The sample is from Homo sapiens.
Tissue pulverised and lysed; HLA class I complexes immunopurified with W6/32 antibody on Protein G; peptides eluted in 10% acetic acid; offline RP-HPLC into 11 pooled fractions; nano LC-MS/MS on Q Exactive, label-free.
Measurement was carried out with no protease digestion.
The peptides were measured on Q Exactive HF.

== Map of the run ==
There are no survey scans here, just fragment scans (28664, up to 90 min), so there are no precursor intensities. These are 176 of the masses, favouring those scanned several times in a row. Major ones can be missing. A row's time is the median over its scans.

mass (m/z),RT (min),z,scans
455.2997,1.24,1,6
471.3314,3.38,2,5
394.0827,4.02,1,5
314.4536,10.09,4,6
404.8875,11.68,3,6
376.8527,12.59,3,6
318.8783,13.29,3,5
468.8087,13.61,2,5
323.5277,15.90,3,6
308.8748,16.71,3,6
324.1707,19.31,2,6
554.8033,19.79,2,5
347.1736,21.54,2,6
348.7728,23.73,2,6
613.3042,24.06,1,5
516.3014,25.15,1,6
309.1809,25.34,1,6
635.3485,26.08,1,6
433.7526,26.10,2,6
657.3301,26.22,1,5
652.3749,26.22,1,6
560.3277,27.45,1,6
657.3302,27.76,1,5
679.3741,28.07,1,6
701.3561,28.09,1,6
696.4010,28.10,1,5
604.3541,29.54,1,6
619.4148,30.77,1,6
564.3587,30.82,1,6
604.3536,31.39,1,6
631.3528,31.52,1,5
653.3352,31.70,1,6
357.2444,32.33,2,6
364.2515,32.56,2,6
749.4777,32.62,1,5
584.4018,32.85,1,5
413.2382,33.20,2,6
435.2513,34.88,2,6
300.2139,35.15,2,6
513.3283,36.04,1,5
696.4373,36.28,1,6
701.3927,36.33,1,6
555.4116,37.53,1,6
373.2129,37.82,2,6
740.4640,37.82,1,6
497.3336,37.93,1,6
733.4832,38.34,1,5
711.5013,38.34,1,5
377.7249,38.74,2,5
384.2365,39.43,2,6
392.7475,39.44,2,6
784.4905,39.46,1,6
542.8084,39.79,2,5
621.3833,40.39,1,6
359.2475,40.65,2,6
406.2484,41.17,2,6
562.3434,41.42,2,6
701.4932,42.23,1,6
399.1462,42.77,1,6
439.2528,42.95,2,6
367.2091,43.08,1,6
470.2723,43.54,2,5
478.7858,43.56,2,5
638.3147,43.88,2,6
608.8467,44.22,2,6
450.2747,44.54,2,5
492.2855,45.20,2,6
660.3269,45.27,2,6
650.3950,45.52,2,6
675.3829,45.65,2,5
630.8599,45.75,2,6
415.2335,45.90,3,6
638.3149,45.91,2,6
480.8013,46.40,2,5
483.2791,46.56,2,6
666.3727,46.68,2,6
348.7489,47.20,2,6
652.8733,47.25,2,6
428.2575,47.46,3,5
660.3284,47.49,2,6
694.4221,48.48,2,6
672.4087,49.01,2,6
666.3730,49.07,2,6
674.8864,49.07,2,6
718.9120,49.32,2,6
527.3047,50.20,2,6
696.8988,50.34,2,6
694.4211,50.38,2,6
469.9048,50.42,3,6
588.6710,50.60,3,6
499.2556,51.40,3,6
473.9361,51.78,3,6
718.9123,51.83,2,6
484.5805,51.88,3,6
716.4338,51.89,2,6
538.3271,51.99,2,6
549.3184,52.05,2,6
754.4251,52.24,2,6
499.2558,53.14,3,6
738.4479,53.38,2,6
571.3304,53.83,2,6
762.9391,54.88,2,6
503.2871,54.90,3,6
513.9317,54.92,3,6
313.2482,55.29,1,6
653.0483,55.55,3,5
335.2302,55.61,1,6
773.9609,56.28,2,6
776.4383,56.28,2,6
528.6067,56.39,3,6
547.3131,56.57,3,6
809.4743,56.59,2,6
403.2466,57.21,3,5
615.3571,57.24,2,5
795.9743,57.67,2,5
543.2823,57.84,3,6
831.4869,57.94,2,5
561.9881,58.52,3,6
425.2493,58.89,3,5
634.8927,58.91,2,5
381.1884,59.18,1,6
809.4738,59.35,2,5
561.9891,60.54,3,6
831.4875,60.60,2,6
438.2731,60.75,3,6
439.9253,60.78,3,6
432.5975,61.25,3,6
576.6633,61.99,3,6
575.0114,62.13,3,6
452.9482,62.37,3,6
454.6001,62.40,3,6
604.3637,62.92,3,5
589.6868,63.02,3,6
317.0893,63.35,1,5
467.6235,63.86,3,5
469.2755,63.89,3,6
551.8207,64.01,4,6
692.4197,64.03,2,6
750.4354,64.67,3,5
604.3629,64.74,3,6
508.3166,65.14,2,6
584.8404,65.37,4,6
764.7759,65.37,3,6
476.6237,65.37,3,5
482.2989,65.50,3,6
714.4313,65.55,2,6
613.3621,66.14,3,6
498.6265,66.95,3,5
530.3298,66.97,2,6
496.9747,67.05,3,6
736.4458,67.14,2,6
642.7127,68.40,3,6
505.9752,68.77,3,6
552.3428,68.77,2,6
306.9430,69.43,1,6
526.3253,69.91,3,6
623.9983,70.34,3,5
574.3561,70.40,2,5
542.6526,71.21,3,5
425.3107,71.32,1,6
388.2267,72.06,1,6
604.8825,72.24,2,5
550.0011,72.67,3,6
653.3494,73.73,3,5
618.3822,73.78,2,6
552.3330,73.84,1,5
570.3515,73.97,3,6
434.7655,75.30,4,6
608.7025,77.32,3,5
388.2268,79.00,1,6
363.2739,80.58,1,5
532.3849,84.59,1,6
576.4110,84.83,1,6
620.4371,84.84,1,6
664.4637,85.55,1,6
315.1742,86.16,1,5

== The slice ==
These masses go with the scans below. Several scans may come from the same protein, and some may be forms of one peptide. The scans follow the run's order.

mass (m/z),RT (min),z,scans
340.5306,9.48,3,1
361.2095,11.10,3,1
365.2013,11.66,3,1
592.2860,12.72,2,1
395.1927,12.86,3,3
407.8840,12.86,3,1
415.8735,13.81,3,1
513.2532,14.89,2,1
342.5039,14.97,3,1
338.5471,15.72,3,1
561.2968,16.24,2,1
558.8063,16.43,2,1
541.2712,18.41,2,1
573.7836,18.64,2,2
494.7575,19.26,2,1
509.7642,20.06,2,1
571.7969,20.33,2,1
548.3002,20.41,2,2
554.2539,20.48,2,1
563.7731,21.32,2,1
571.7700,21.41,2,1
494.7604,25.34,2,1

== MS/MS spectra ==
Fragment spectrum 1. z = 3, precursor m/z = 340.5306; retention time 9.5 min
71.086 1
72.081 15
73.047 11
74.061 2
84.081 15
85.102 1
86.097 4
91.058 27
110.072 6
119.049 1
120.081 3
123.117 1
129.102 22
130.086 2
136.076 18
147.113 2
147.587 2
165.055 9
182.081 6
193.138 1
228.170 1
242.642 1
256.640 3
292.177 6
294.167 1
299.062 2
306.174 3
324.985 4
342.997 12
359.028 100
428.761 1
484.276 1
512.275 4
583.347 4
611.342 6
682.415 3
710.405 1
Top hit: HRAFVVKY (prob. 99%)
Annotation: 182.08 -> y1 | 294.17 -> b2 | 147.59 -> b2²⁺ | 512.28 -> b4 | 256.64 -> b4²⁺ | 611.34 -> b5 | 306.17 -> b5²⁺ | 710.41 -> b6 | 484.28 -> a4 | 583.35 -> a5 | 682.42 -> a6 | 72.08 -> Imm-V | 84.08 -> Imm-K-NH3 | 110.07 -> Imm-H | 120.08 -> Imm-F | 136.08 -> Imm-Y

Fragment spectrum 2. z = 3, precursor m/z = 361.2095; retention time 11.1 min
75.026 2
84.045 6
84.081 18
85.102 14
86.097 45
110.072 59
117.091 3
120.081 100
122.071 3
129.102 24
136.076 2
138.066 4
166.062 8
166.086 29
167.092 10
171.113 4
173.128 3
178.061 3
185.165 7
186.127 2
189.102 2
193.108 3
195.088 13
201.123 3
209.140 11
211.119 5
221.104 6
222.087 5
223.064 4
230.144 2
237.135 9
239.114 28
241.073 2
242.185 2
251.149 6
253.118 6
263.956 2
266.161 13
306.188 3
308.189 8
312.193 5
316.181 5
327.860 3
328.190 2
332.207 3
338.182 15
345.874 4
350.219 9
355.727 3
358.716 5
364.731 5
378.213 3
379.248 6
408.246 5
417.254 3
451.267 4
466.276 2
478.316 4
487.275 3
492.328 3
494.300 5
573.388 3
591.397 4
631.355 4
Top hit: THVIHKLSF (prob. 99%)
Annotation: 166.09 -> y1 | 253.12 -> y2 | 494.30 -> y4 | 631.36 -> y5 | 316.18 -> y5²⁺ | 239.11 -> b2 | 338.18 -> b3 | 451.27 -> b4 | 358.72 -> b6²⁺ | 221.10 -> b2-H2O | 211.12 -> a2 | 173.13 -> int(LS-CO) | 201.12 -> int(LS) | 209.14 -> int(HV-CO) | 237.14 -> int(HV) | 242.19 -> int(KL) | 251.15 -> int(IH) | 266.16 -> int(HK) | 350.22 -> int(HVI) | 466.28 -> int(HKLS) | 478.32 -> int(VIHK) | 487.28 -> int(HVIH) | 492.33 -> int(IHKL) | 84.08 -> Imm-K-NH3 | 86.10 -> Imm-L/I | 110.07 -> Imm-H | 120.08 -> Imm-F

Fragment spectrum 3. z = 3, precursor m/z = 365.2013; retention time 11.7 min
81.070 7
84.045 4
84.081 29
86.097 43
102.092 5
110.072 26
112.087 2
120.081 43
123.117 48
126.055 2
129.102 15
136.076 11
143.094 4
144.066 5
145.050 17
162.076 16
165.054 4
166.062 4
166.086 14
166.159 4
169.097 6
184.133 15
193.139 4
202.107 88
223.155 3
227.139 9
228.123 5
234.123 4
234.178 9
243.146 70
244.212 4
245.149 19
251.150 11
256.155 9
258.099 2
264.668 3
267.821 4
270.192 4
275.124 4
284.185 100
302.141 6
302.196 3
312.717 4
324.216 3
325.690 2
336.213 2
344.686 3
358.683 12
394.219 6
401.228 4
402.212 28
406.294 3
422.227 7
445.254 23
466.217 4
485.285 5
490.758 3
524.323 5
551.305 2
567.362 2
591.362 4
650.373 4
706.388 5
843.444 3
Top hit: LHHDGRIVF (prob. 99%)
Annotation: 166.09 -> y1 | 591.36 -> y5 | 706.39 -> y6 | 843.44 -> y7 | 422.23 -> y7²⁺ | 490.76 -> y8²⁺ | 251.15 -> b2 | 358.68 -> b6²⁺ | 223.16 -> a2 | 466.22 -> int(HDGR) | 86.10 -> Imm-L/I | 110.07 -> Imm-H | 112.09 -> Imm-R-NH3 | 120.08 -> Imm-F

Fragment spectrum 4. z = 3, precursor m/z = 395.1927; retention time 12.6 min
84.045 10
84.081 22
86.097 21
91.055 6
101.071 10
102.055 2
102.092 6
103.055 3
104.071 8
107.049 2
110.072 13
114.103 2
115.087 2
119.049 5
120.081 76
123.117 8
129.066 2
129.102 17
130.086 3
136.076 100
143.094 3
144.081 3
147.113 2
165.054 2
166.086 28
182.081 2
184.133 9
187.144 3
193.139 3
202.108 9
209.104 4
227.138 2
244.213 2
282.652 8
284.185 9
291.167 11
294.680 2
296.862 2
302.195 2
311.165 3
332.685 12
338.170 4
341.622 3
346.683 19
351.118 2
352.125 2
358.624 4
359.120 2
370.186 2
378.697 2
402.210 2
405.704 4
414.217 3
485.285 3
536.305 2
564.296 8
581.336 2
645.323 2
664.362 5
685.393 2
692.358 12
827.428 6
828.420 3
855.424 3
Top hit: AHRAQQYYF (prob. 95%)
Annotation: 166.09 -> y1 | 209.10 -> b2 | 564.30 -> b5 | 282.65 -> b5²⁺ | 692.36 -> b6 | 346.68 -> b6²⁺ | 855.42 -> b7 | 338.17 -> b6-NH3²⁺ | 536.31 -> a5 | 664.36 -> a6 | 827.43 -> a7 | 84.05 -> Imm-Q-NH3 | 101.07 -> Imm-Q | 110.07 -> Imm-H | 120.08 -> Imm-F | 136.08 -> Imm-Y

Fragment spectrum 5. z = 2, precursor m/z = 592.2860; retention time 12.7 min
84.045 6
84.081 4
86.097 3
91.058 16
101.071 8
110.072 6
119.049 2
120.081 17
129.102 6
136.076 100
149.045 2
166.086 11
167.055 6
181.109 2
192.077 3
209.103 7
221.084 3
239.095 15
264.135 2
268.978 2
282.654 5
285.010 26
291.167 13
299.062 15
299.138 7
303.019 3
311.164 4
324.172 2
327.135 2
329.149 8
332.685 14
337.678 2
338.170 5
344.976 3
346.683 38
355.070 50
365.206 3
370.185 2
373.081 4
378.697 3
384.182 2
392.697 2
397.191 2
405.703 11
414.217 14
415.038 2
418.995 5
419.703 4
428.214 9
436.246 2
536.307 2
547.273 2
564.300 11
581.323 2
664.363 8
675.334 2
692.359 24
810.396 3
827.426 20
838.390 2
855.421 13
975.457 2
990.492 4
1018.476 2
The same neutral mass as scan 4, in a different charge state and at about the same time. Shared peaks include scan 4's b2, b5, b5²⁺, b6, b6²⁺, b7 and y1.
Top hit: AHRAQQYYF (prob. 99%)
Annotation: 166.09 -> y1 | 329.15 -> y2 | 209.10 -> b2 | 365.21 -> b3 | 436.25 -> b4 | 564.30 -> b5 | 282.65 -> b5²⁺ | 692.36 -> b6 | 346.68 -> b6²⁺ | 855.42 -> b7 | 428.21 -> b7²⁺ | 1018.48 -> b8 | 547.27 -> b5-NH3 | 675.33 -> b6-NH3 | 337.68 -> b6-H2O²⁺ | 338.17 -> b6-NH3²⁺ | 838.39 -> b7-NH3 | 419.70 -> b7-NH3²⁺ | 181.11 -> a2 | 536.31 -> a5 | 664.36 -> a6 | 827.43 -> a7 | 990.49 -> a8 | 299.14 -> int(YY-CO) | 327.14 -> int(YY) | 84.05 -> Imm-Q-NH3 | 101.07 -> Imm-Q | 110.07 -> Imm-H | 120.08 -> Imm-F | 136.08 -> Imm-Y

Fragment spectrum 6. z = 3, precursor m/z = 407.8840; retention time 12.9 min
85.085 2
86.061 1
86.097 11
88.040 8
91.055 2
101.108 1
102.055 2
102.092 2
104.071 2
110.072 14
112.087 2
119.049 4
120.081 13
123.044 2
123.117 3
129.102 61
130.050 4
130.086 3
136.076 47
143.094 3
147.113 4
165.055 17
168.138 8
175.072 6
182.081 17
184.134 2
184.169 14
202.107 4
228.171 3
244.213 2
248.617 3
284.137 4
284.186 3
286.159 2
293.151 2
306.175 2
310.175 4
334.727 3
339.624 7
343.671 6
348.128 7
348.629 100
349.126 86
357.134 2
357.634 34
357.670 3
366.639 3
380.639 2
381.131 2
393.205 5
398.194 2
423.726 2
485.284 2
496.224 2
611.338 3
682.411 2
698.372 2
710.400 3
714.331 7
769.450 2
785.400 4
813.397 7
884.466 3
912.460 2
Against scan 1, the neutral mass is about 202.06 Da heavier. The peaks in common include scan 1's y1. Shifted by that mass, divided by the ion's charge: that scan's b2 to 496.22 (b4 here), b2²⁺ to 248.62 (b4²⁺ here), b4 to 714.33 (b6 here), b4²⁺ to 357.67 (b6²⁺ here), b5 to 813.40 (b7 here).
Top hit: DSHRAFVVKY (prob. 99%)
Annotation: 182.08 -> y1 | 310.18 -> y2 | 496.22 -> b4 | 248.62 -> b4²⁺ | 284.14 -> b5²⁺ | 714.33 -> b6 | 357.67 -> b6²⁺ | 813.40 -> b7 | 912.46 -> b8 | 293.15 -> y2-NH3 | 398.19 -> b7-H2O²⁺ | 88.04 -> a1 | 175.07 -> a2 | 785.40 -> a7 | 101.11 -> Imm-K | 110.07 -> Imm-H | 112.09 -> Imm-R-NH3 | 120.08 -> Imm-F | 136.08 -> Imm-Y

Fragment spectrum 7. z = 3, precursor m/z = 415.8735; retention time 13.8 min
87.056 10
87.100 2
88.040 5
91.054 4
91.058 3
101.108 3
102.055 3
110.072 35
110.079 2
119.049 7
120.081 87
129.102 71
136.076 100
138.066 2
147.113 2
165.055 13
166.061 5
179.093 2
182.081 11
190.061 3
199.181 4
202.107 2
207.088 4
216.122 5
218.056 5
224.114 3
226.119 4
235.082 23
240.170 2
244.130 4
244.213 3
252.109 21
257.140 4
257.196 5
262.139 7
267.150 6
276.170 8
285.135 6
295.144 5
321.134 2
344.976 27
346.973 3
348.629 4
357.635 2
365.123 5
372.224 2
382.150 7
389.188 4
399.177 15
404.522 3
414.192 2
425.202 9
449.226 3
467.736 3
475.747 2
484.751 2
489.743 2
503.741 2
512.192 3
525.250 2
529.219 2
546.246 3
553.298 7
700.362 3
Top hit: NHFFFKKDY (prob. 99%)
Annotation: 182.08 -> y1 | 425.20 -> y3 | 553.30 -> y4 | 700.36 -> y5 | 252.11 -> b2 | 399.18 -> b3 | 546.25 -> b4 | 235.08 -> b2-NH3 | 382.15 -> b3-NH3 | 529.22 -> b4-NH3 | 87.06 -> a1 | 224.11 -> a2 | 244.13 -> int(KD) | 257.14 -> int(HF-CO) | 257.20 -> int(KK) | 267.15 -> int(FF-CO) | 276.17 -> int(FK) | 285.14 -> int(HF) | 295.14 -> int(FF) | 372.22 -> int(KKD) | 88.04 -> Imm-D | 101.11 -> Imm-K | 110.07 -> Imm-H | 120.08 -> Imm-F | 136.08 -> Imm-Y

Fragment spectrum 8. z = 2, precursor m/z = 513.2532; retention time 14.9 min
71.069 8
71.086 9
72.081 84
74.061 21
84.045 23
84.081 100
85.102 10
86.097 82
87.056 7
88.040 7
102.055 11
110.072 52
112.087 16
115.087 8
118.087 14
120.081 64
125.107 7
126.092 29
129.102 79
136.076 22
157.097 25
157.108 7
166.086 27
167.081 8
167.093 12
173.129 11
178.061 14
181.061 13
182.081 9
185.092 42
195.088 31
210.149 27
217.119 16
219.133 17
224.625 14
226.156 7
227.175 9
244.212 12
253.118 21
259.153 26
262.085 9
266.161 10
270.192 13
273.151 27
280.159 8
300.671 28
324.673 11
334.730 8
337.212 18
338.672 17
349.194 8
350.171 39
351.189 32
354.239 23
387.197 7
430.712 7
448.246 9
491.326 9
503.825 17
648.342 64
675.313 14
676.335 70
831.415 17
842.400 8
Top hit: GHRPPMPSF (prob. 99%)
Annotation: 166.09 -> y1 | 253.12 -> y2 | 350.17 -> y3 | 675.31 -> y6 | 831.42 -> y7 | 195.09 -> b2 | 351.19 -> b3 | 448.25 -> b4 | 224.63 -> b4²⁺ | 273.15 -> b5²⁺ | 676.34 -> b6 | 338.67 -> b6²⁺ | 387.20 -> b7²⁺ | 430.71 -> b8²⁺ | 167.09 -> a2 | 648.34 -> a6 | 110.07 -> Imm-H | 112.09 -> Imm-R-NH3 | 120.08 -> Imm-F

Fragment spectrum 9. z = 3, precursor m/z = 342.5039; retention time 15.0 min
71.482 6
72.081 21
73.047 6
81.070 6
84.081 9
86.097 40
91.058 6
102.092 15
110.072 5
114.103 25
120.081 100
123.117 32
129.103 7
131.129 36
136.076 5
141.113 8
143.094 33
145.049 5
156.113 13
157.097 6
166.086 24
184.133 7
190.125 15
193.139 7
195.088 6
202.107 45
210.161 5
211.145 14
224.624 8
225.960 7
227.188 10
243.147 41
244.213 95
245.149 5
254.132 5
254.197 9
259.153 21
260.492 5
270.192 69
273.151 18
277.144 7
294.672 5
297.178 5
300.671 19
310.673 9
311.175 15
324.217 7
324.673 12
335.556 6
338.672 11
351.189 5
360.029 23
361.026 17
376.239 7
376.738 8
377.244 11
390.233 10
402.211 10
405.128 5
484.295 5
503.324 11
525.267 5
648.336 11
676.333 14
The same neutral mass as scan 8, in a different charge state and at about the same time. Shared peaks include that scan's b2, b3, b4²⁺, b5²⁺, b6, b6²⁺ and y1.
Top hit: GHRPPMPSF (prob. 99%)
Annotation: 166.09 -> y1 | 195.09 -> b2 | 351.19 -> b3 | 224.62 -> b4²⁺ | 273.15 -> b5²⁺ | 676.33 -> b6 | 338.67 -> b6²⁺ | 648.34 -> a6 | 110.07 -> Imm-H | 120.08 -> Imm-F

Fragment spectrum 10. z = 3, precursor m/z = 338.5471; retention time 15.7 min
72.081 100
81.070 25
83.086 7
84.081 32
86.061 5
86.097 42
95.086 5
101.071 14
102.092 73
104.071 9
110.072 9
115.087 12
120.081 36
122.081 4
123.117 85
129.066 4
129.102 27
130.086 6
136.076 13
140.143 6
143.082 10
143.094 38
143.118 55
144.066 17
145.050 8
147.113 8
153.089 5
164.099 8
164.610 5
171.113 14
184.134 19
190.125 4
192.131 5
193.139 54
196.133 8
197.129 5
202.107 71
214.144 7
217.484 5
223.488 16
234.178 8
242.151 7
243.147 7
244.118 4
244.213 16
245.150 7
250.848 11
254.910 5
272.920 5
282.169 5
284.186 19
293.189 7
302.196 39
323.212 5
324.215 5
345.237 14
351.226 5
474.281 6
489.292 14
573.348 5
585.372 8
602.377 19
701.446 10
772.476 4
Top hit: AVAAVLWRK (prob. 99%)
Annotation: 147.11 -> y1 | 489.29 -> y3 | 245.15 -> y3²⁺ | 602.38 -> y4 | 701.45 -> y5 | 351.23 -> y5²⁺ | 772.48 -> y6 | 171.11 -> b2 | 242.15 -> b3 | 129.10 -> y1-H2O | 130.09 -> y1-NH3 | 143.12 -> a2 | 72.08 -> Imm-V | 84.08 -> Imm-K-NH3 | 86.10 -> Imm-L/I

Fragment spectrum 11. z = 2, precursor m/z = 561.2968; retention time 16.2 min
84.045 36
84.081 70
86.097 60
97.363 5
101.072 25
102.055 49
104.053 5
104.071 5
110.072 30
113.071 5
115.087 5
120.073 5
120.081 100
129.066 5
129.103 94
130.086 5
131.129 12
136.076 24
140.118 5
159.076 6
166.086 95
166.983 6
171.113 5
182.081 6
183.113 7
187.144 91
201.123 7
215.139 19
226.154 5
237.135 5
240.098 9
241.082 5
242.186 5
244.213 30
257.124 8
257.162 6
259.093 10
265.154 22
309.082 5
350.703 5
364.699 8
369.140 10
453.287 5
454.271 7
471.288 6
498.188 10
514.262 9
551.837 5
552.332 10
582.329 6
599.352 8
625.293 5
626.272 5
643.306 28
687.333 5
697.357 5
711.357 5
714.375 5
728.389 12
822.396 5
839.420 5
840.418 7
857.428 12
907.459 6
Top hit: TLKQQEEVF (prob. 99%)
Annotation: 166.09 -> y1 | 265.15 -> y2 | 907.46 -> y7 | 215.14 -> b2 | 471.29 -> b4 | 599.35 -> b5 | 728.39 -> b6 | 364.70 -> b6²⁺ | 857.43 -> b7 | 453.29 -> b4-H2O | 454.27 -> b4-NH3 | 582.33 -> b5-NH3 | 711.36 -> b6-NH3 | 839.42 -> b7-H2O | 840.42 -> b7-NH3 | 187.14 -> a2 | 241.08 -> int(EE-H2O) | 242.19 -> int(LK) | 257.12 -> int(QQ) | 257.16 -> int(KQ) | 259.09 -> int(EE) | 514.26 -> int(KQQE) | 84.05 -> Imm-E-H2O | 84.08 -> Imm-K-NH3 | 86.10 -> Imm-L/I | 101.07 -> Imm-Q | 102.06 -> Imm-E | 120.08 -> Imm-F

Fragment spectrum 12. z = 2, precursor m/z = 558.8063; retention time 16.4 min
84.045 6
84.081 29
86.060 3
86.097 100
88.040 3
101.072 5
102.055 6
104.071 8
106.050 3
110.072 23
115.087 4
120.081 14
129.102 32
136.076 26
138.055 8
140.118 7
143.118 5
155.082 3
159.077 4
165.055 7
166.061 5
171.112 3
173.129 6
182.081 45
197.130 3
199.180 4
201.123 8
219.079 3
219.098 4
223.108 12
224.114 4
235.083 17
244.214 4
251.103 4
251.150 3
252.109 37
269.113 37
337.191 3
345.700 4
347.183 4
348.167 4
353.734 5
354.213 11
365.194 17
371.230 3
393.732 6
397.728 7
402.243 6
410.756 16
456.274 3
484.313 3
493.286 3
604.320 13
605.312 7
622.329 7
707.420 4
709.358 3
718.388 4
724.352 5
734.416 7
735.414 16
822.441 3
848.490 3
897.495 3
Top hit: NHLKEIISY (prob. 99%)
Annotation: 182.08 -> y1 | 269.11 -> y2 | 252.11 -> b2 | 365.19 -> b3 | 493.29 -> b4 | 622.33 -> b5 | 735.41 -> b6 | 848.49 -> b7 | 251.10 -> y2-H2O | 235.08 -> b2-NH3 | 347.18 -> b3-H2O | 348.17 -> b3-NH3 | 604.32 -> b5-H2O | 718.39 -> b6-NH3 | 224.11 -> a2 | 707.42 -> a6 | 173.13 -> int(IS-CO) | 201.12 -> int(IS) | 251.15 -> int(HL) | 371.23 -> int(LKE) | 484.31 -> int(LKEI) | 84.05 -> Imm-E-H2O | 84.08 -> Imm-K-NH3 | 86.10 -> Imm-L/I | 102.06 -> Imm-E | 110.07 -> Imm-H | 136.08 -> Imm-Y

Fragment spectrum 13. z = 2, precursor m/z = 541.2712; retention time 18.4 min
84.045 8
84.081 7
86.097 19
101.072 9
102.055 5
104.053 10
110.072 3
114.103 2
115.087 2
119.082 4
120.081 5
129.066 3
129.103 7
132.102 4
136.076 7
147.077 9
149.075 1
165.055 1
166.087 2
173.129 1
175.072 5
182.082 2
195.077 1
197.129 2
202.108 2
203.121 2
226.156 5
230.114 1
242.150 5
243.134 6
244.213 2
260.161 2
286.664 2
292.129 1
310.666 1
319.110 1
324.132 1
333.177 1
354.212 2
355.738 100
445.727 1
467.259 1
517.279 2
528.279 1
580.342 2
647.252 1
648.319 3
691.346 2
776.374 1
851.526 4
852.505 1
Top hit: SSPKQYMQL (prob. 99%)
Annotation: 132.10 -> y1 | 260.16 -> y2 | 175.07 -> b2 | 528.28 -> b5 | 691.35 -> b6 | 242.15 -> y2-H2O | 243.13 -> y2-NH3 | 445.73 -> y7-NH3²⁺ | 147.08 -> a2 | 354.21 -> int(PKQ) | 517.28 -> int(PKQY) | 648.32 -> int(PKQYM) | 776.37 -> int(PKQYMQ) | 84.05 -> Imm-Q-NH3 | 84.08 -> Imm-K-NH3 | 86.10 -> Imm-L/I | 101.07 -> Imm-Q | 104.05 -> Imm-M | 136.08 -> Imm-Y

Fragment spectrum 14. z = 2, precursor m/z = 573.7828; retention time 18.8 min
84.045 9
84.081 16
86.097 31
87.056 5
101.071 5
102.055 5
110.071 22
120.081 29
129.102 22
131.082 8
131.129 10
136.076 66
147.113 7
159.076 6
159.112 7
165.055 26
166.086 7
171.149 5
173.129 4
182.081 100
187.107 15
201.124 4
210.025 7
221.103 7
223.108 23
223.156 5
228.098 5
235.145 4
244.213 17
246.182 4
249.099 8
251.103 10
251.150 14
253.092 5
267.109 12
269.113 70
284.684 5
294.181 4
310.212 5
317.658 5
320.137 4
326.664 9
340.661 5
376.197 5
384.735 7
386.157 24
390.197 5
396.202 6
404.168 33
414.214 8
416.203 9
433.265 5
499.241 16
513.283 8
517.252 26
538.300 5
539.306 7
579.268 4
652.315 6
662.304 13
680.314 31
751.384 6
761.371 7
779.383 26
Top hit: EHHLYVVSY (prob. 99%)
Annotation: 182.08 -> y1 | 269.11 -> y2 | 267.11 -> b2 | 404.17 -> b3 | 517.25 -> b4 | 680.31 -> b5 | 340.66 -> b5²⁺ | 779.38 -> b6 | 390.20 -> b6²⁺ | 251.10 -> y2-H2O | 249.10 -> b2-H2O | 386.16 -> b3-H2O | 499.24 -> b4-H2O | 662.30 -> b5-H2O | 761.37 -> b6-H2O | 102.06 -> a1 | 751.38 -> a6 | 159.11 -> int(VS-CO) | 187.11 -> int(VS) | 223.16 -> int(HL-CO) | 251.15 -> int(HL) | 414.21 -> int(HLY) | 513.28 -> int(HLYV) | 84.05 -> Imm-E-H2O | 86.10 -> Imm-L/I | 110.07 -> Imm-H | 136.08 -> Imm-Y

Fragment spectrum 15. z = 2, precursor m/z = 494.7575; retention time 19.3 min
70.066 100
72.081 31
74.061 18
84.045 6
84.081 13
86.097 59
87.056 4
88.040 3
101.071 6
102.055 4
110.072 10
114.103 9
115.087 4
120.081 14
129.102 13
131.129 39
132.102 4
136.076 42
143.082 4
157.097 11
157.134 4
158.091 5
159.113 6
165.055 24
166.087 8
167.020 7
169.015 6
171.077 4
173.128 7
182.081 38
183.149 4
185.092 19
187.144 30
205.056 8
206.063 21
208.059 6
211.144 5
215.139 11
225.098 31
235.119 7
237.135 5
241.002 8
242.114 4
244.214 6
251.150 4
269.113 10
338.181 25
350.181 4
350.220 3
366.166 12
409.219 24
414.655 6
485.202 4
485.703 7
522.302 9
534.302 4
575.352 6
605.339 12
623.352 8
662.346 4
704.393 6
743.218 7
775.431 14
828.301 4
Top hit: SHLALTPSY (prob. 99%)
Annotation: 182.08 -> y1 | 269.11 -> y2 | 366.17 -> y3 | 225.10 -> b2 | 338.18 -> b3 | 409.22 -> b4 | 522.30 -> b5 | 623.35 -> b6 | 605.34 -> b6-H2O | 157.10 -> int(PS-CO) | 185.09 -> int(PS) | 187.14 -> int(LT-CO) | 215.14 -> int(LT) | 251.15 -> int(HL) | 70.07 -> Imm-P | 74.06 -> Imm-T | 86.10 -> Imm-L/I | 110.07 -> Imm-H | 136.08 -> Imm-Y

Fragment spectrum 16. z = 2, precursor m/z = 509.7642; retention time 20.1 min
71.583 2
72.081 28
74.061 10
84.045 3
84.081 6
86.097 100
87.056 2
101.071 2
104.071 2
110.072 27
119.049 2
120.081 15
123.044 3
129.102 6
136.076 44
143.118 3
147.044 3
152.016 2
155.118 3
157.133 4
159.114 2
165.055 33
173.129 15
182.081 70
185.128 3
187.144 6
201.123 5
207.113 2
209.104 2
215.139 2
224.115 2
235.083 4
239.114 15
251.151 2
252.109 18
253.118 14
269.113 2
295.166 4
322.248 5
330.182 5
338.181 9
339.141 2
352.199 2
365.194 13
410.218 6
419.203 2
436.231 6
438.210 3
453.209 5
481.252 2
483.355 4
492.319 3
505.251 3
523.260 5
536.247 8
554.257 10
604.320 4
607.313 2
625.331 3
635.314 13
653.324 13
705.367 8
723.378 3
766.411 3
Top hit: THVDTVLAY (prob. 99%)
Annotation: 182.08 -> y1 | 253.12 -> y2 | 239.11 -> b2 | 338.18 -> b3 | 453.21 -> b4 | 554.26 -> b5 | 653.32 -> b6 | 766.41 -> b7 | 536.25 -> b5-H2O | 635.31 -> b6-H2O | 410.22 -> b8-H2O²⁺ | 74.06 -> a1 | 625.33 -> a6 | 157.13 -> int(LA-CO) | 173.13 -> int(TV-CO) | 185.13 -> int(LA) | 201.12 -> int(TV) | 72.08 -> Imm-V | 86.10 -> Imm-L/I | 110.07 -> Imm-H | 136.08 -> Imm-Y

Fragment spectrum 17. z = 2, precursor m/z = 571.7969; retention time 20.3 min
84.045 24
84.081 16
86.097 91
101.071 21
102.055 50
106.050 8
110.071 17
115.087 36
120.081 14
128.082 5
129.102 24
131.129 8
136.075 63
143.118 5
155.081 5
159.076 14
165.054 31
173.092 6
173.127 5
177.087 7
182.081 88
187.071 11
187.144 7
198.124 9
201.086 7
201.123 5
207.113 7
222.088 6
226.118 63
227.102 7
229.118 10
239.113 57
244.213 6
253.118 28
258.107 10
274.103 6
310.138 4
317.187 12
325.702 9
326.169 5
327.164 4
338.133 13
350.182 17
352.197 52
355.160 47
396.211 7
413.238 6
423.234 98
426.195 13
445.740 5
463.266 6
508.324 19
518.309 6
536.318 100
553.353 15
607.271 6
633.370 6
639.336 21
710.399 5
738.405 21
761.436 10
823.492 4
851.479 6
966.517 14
Top hit: THIAIPQEAY (prob. 99%)
Annotation: 182.08 -> y1 | 253.12 -> y2 | 607.27 -> y5 | 239.11 -> b2 | 352.20 -> b3 | 423.23 -> b4 | 536.32 -> b5 | 633.37 -> b6 | 317.19 -> b6²⁺ | 761.44 -> b7 | 445.74 -> b8²⁺ | 518.31 -> b5-H2O | 508.32 -> a5 | 173.09 -> int(EA-CO) | 198.12 -> int(PQ-CO) | 201.09 -> int(EA) | 226.12 -> int(PQ) | 258.11 -> int(QE) | 355.16 -> int(PQE) | 426.20 -> int(PQEA) | 84.05 -> Imm-E-H2O | 86.10 -> Imm-L/I | 101.07 -> Imm-Q | 102.06 -> Imm-E | 110.07 -> Imm-H | 136.08 -> Imm-Y

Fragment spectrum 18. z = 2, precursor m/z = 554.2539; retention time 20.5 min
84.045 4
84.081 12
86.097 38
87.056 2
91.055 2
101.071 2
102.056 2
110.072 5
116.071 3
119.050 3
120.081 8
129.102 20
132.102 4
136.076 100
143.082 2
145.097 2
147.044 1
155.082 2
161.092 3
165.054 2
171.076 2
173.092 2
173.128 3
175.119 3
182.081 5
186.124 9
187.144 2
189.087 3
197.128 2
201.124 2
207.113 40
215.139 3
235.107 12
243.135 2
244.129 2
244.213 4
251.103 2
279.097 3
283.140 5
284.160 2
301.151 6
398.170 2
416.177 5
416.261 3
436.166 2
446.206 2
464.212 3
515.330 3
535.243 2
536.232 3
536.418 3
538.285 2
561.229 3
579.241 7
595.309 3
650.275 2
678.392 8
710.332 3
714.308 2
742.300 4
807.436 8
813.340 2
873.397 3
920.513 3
Top hit: YAYDGKDYL (prob. 80%) / YAYDGKDYI (prob. 20%)
Annotation (best match): 132.10 -> y1 | 538.29 -> y4 | 595.31 -> y5 | 710.33 -> y6 | 873.40 -> y7 | 235.11 -> b2 | 398.17 -> b3 | 813.34 -> b7 | 464.21 -> y8-NH3²⁺ | 207.11 -> a2 | 186.12 -> int(GK) | 244.13 -> int(KD) | 251.10 -> int(YD-CO) | 279.10 -> int(YD) | 301.15 -> int(DGK) | 416.18 -> int(DGKD) | 84.08 -> Imm-K-NH3 | 86.10 -> Imm-L/I | 136.08 -> Imm-Y

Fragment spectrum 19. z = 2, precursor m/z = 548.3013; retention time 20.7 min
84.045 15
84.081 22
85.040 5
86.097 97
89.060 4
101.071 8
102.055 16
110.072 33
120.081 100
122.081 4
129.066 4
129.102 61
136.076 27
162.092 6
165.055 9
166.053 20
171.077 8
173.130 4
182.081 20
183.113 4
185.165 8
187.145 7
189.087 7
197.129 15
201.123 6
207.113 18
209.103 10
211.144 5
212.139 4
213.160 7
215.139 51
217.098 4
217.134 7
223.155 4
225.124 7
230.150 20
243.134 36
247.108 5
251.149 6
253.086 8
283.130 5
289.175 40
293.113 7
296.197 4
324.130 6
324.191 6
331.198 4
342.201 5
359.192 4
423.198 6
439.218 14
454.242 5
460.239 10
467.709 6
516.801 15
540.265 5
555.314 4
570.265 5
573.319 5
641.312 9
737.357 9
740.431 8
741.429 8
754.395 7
Top hit: ELVLTTKEY (prob. 98%)
Annotation: 182.08 -> y1 | 439.22 -> y3 | 540.27 -> y4 | 641.31 -> y5 | 754.40 -> y6 | 243.13 -> b2 | 342.20 -> b3 | 293.11 -> y2-H2O | 225.12 -> b2-H2O | 324.19 -> b3-H2O | 102.06 -> a1 | 215.14 -> a2 | 331.20 -> int(TTK) | 359.19 -> int(TKE) | 460.24 -> int(TTKE) | 84.05 -> Imm-E-H2O | 84.08 -> Imm-K-NH3 | 86.10 -> Imm-L/I | 136.08 -> Imm-Y

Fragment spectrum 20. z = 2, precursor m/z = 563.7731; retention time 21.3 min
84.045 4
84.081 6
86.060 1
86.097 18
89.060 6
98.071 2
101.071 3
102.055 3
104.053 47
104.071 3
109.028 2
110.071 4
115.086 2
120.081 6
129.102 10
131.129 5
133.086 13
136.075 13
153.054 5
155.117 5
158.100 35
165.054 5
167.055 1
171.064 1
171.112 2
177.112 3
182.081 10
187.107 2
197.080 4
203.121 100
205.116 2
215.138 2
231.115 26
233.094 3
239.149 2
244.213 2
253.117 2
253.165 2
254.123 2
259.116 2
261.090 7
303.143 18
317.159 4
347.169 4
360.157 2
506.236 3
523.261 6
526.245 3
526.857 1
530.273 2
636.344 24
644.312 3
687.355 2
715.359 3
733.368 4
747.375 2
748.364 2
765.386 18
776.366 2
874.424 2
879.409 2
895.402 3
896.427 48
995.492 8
Top hit: MVMEIRNAY (prob. 99%)
Annotation: 182.08 -> y1 | 253.12 -> y2 | 523.26 -> y4 | 636.34 -> y5 | 765.39 -> y6 | 896.43 -> y7 | 995.49 -> y8 | 231.12 -> b2 | 874.42 -> b7 | 506.24 -> y4-NH3 | 747.38 -> y6-H2O | 748.36 -> y6-NH3 | 203.12 -> a2 | 233.09 -> int(ME-CO) | 261.09 -> int(ME) | 360.16 -> int(VME) | 530.27 -> int(MEIR) | 84.05 -> Imm-E-H2O | 86.10 -> Imm-L/I | 102.06 -> Imm-E | 104.05 -> Imm-M | 136.08 -> Imm-Y

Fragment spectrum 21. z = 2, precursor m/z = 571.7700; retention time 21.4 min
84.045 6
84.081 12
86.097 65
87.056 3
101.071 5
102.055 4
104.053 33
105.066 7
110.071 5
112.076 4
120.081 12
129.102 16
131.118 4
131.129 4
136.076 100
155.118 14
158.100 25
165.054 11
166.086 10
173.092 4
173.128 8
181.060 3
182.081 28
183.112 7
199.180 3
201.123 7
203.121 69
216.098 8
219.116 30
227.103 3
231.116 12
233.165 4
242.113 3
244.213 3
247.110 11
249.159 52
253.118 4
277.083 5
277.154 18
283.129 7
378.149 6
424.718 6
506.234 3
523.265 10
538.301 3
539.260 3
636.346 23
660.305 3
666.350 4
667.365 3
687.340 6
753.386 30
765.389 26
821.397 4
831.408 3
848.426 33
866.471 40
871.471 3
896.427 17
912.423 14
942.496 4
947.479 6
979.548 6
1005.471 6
Relative to scan 20, the neutral mass is about 15.99 Da heavier. Shared peaks include scan 20's b2, y1, y2, y4, y5 and y6. Moved by the same mass: scan 20's y7 to 912.42.
Top hit: MVM[+15.9949]EIRNAY (prob. 60%) / M[+15.9949]VMEIRNAY (prob. 35%)
Annotation (best match): 182.08 -> y1 | 253.12 -> y2 | 523.27 -> y4 | 636.35 -> y5 | 765.39 -> y6 | 912.42 -> y7 | 231.12 -> b2 | 378.15 -> b3 | 506.23 -> y4-NH3 | 848.43 -> y7-CH4SO | 203.12 -> a2 | 219.12 -> int(VM[+15.9949]-CO) | 247.11 -> int(VM[+15.9949]) | 277.08 -> int(M[+15.9949]E) | 84.05 -> Imm-E-H2O | 86.10 -> Imm-L/I | 87.06 -> Imm-N | 102.06 -> Imm-E | 104.05 -> Imm-M | 136.08 -> Imm-Y

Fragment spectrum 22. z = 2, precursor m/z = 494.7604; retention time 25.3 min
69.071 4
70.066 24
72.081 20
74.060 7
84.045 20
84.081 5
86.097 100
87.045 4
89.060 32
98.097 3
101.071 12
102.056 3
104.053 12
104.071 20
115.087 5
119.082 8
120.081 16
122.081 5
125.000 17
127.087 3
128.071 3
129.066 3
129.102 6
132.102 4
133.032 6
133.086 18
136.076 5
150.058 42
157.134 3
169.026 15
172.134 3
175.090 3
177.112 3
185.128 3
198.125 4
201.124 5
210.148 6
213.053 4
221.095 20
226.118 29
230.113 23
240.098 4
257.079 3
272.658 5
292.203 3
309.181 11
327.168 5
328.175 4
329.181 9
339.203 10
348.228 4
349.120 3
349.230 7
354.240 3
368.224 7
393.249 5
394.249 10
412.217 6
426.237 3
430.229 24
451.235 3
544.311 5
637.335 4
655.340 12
Top hit: TQVTPQIAM (prob. 99%)
Annotation: 150.06 -> y1 | 221.10 -> y2 | 230.11 -> b2 | 329.18 -> b3 | 430.23 -> b4 | 655.34 -> b6 | 412.22 -> b4-H2O | 637.34 -> b6-H2O | 74.06 -> a1 | 157.13 -> int(IA-CO) | 185.13 -> int(IA) | 198.13 -> int(PQ-CO) | 201.12 -> int(VT) | 226.12 -> int(PQ) | 327.17 -> int(TPQ) | 339.20 -> int(PQI) | 426.24 -> int(QVTP) | 70.07 -> Imm-P | 72.08 -> Imm-V | 84.05 -> Imm-Q-NH3 | 86.10 -> Imm-L/I | 101.07 -> Imm-Q | 104.05 -> Imm-M

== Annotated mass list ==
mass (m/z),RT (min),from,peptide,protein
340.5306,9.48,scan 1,HRAFVVKY,OGFOD2
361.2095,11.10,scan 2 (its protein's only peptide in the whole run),THVIHKLSF,ERGIC1 (rests on one peptide)
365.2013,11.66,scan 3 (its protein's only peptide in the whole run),LHHDGRIVF,PLXDC1 (rests on one peptide)
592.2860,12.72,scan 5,AHRAQQYYF,SPTBN1
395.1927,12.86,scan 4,AHRAQQYYF,SPTBN1
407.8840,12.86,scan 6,DSHRAFVVKY,OGFOD2
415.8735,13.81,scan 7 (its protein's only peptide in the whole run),NHFFFKKDY,CTR9 (rests on one peptide)
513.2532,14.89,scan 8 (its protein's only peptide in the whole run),GHRPPMPSF,ADIPOR1 (or a close relative) (rests on one peptide)
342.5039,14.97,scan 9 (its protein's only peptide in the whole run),GHRPPMPSF,ADIPOR1 (or a close relative) (rests on one peptide)
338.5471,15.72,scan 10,AVAAVLWRK,HLA-G
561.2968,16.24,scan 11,TLKQQEEVF,RSRC2
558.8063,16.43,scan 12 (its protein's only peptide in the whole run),NHLKEIISY,ACTR6 (rests on one peptide)
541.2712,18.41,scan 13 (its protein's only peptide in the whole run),SSPKQYMQL,SURF4 (rests on one peptide)
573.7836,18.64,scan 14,EHHLYVVSY,DPP9 (or a close relative)
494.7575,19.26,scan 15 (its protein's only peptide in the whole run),SHLALTPSY,HLA-DMB (rests on one peptide)
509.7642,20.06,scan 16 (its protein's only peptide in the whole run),THVDTVLAY,IFT80 (rests on one peptide)
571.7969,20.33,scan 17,THIAIPQEAY,QRICH1
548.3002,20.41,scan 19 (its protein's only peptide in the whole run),ELVLTTKEY,DHX8 (rests on one peptide)
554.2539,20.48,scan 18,YAYDGKDYL (I or L uncertain),HLA-G (or a close relative)
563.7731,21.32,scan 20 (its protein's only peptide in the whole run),MVMEIRNAY,PSME1 (rests on one peptide)
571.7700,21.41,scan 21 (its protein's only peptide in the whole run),MVM[+15.9949]EIRNAY (site uncertain),PSME1 (rests on one peptide)
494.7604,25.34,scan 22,TQVTPQIAM,RSRC2

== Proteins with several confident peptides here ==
- Scans 1 and 6: 2 peptides of 2-oxoglutarate and iron-dependent oxygenase domain-containing protein 2 (OGFOD2, Q6N063). These scans cover residues 215-224 of its 350 residues.
- Scans 10 and 18: 2 peptides of HLA class I histocompatibility antigen, alpha chain G (HLA-G, P17693). These scans cover residues 140-148 and 326-334 of its 338 residues. 1 of the peptides could also come from a close relative.
- Scans 11 and 22: 2 peptides of Arginine/serine-rich coiled-coil protein 2 (RSRC2, Q7L4I2). These scans cover residues 287-295 and 392-400 of its 434 residues.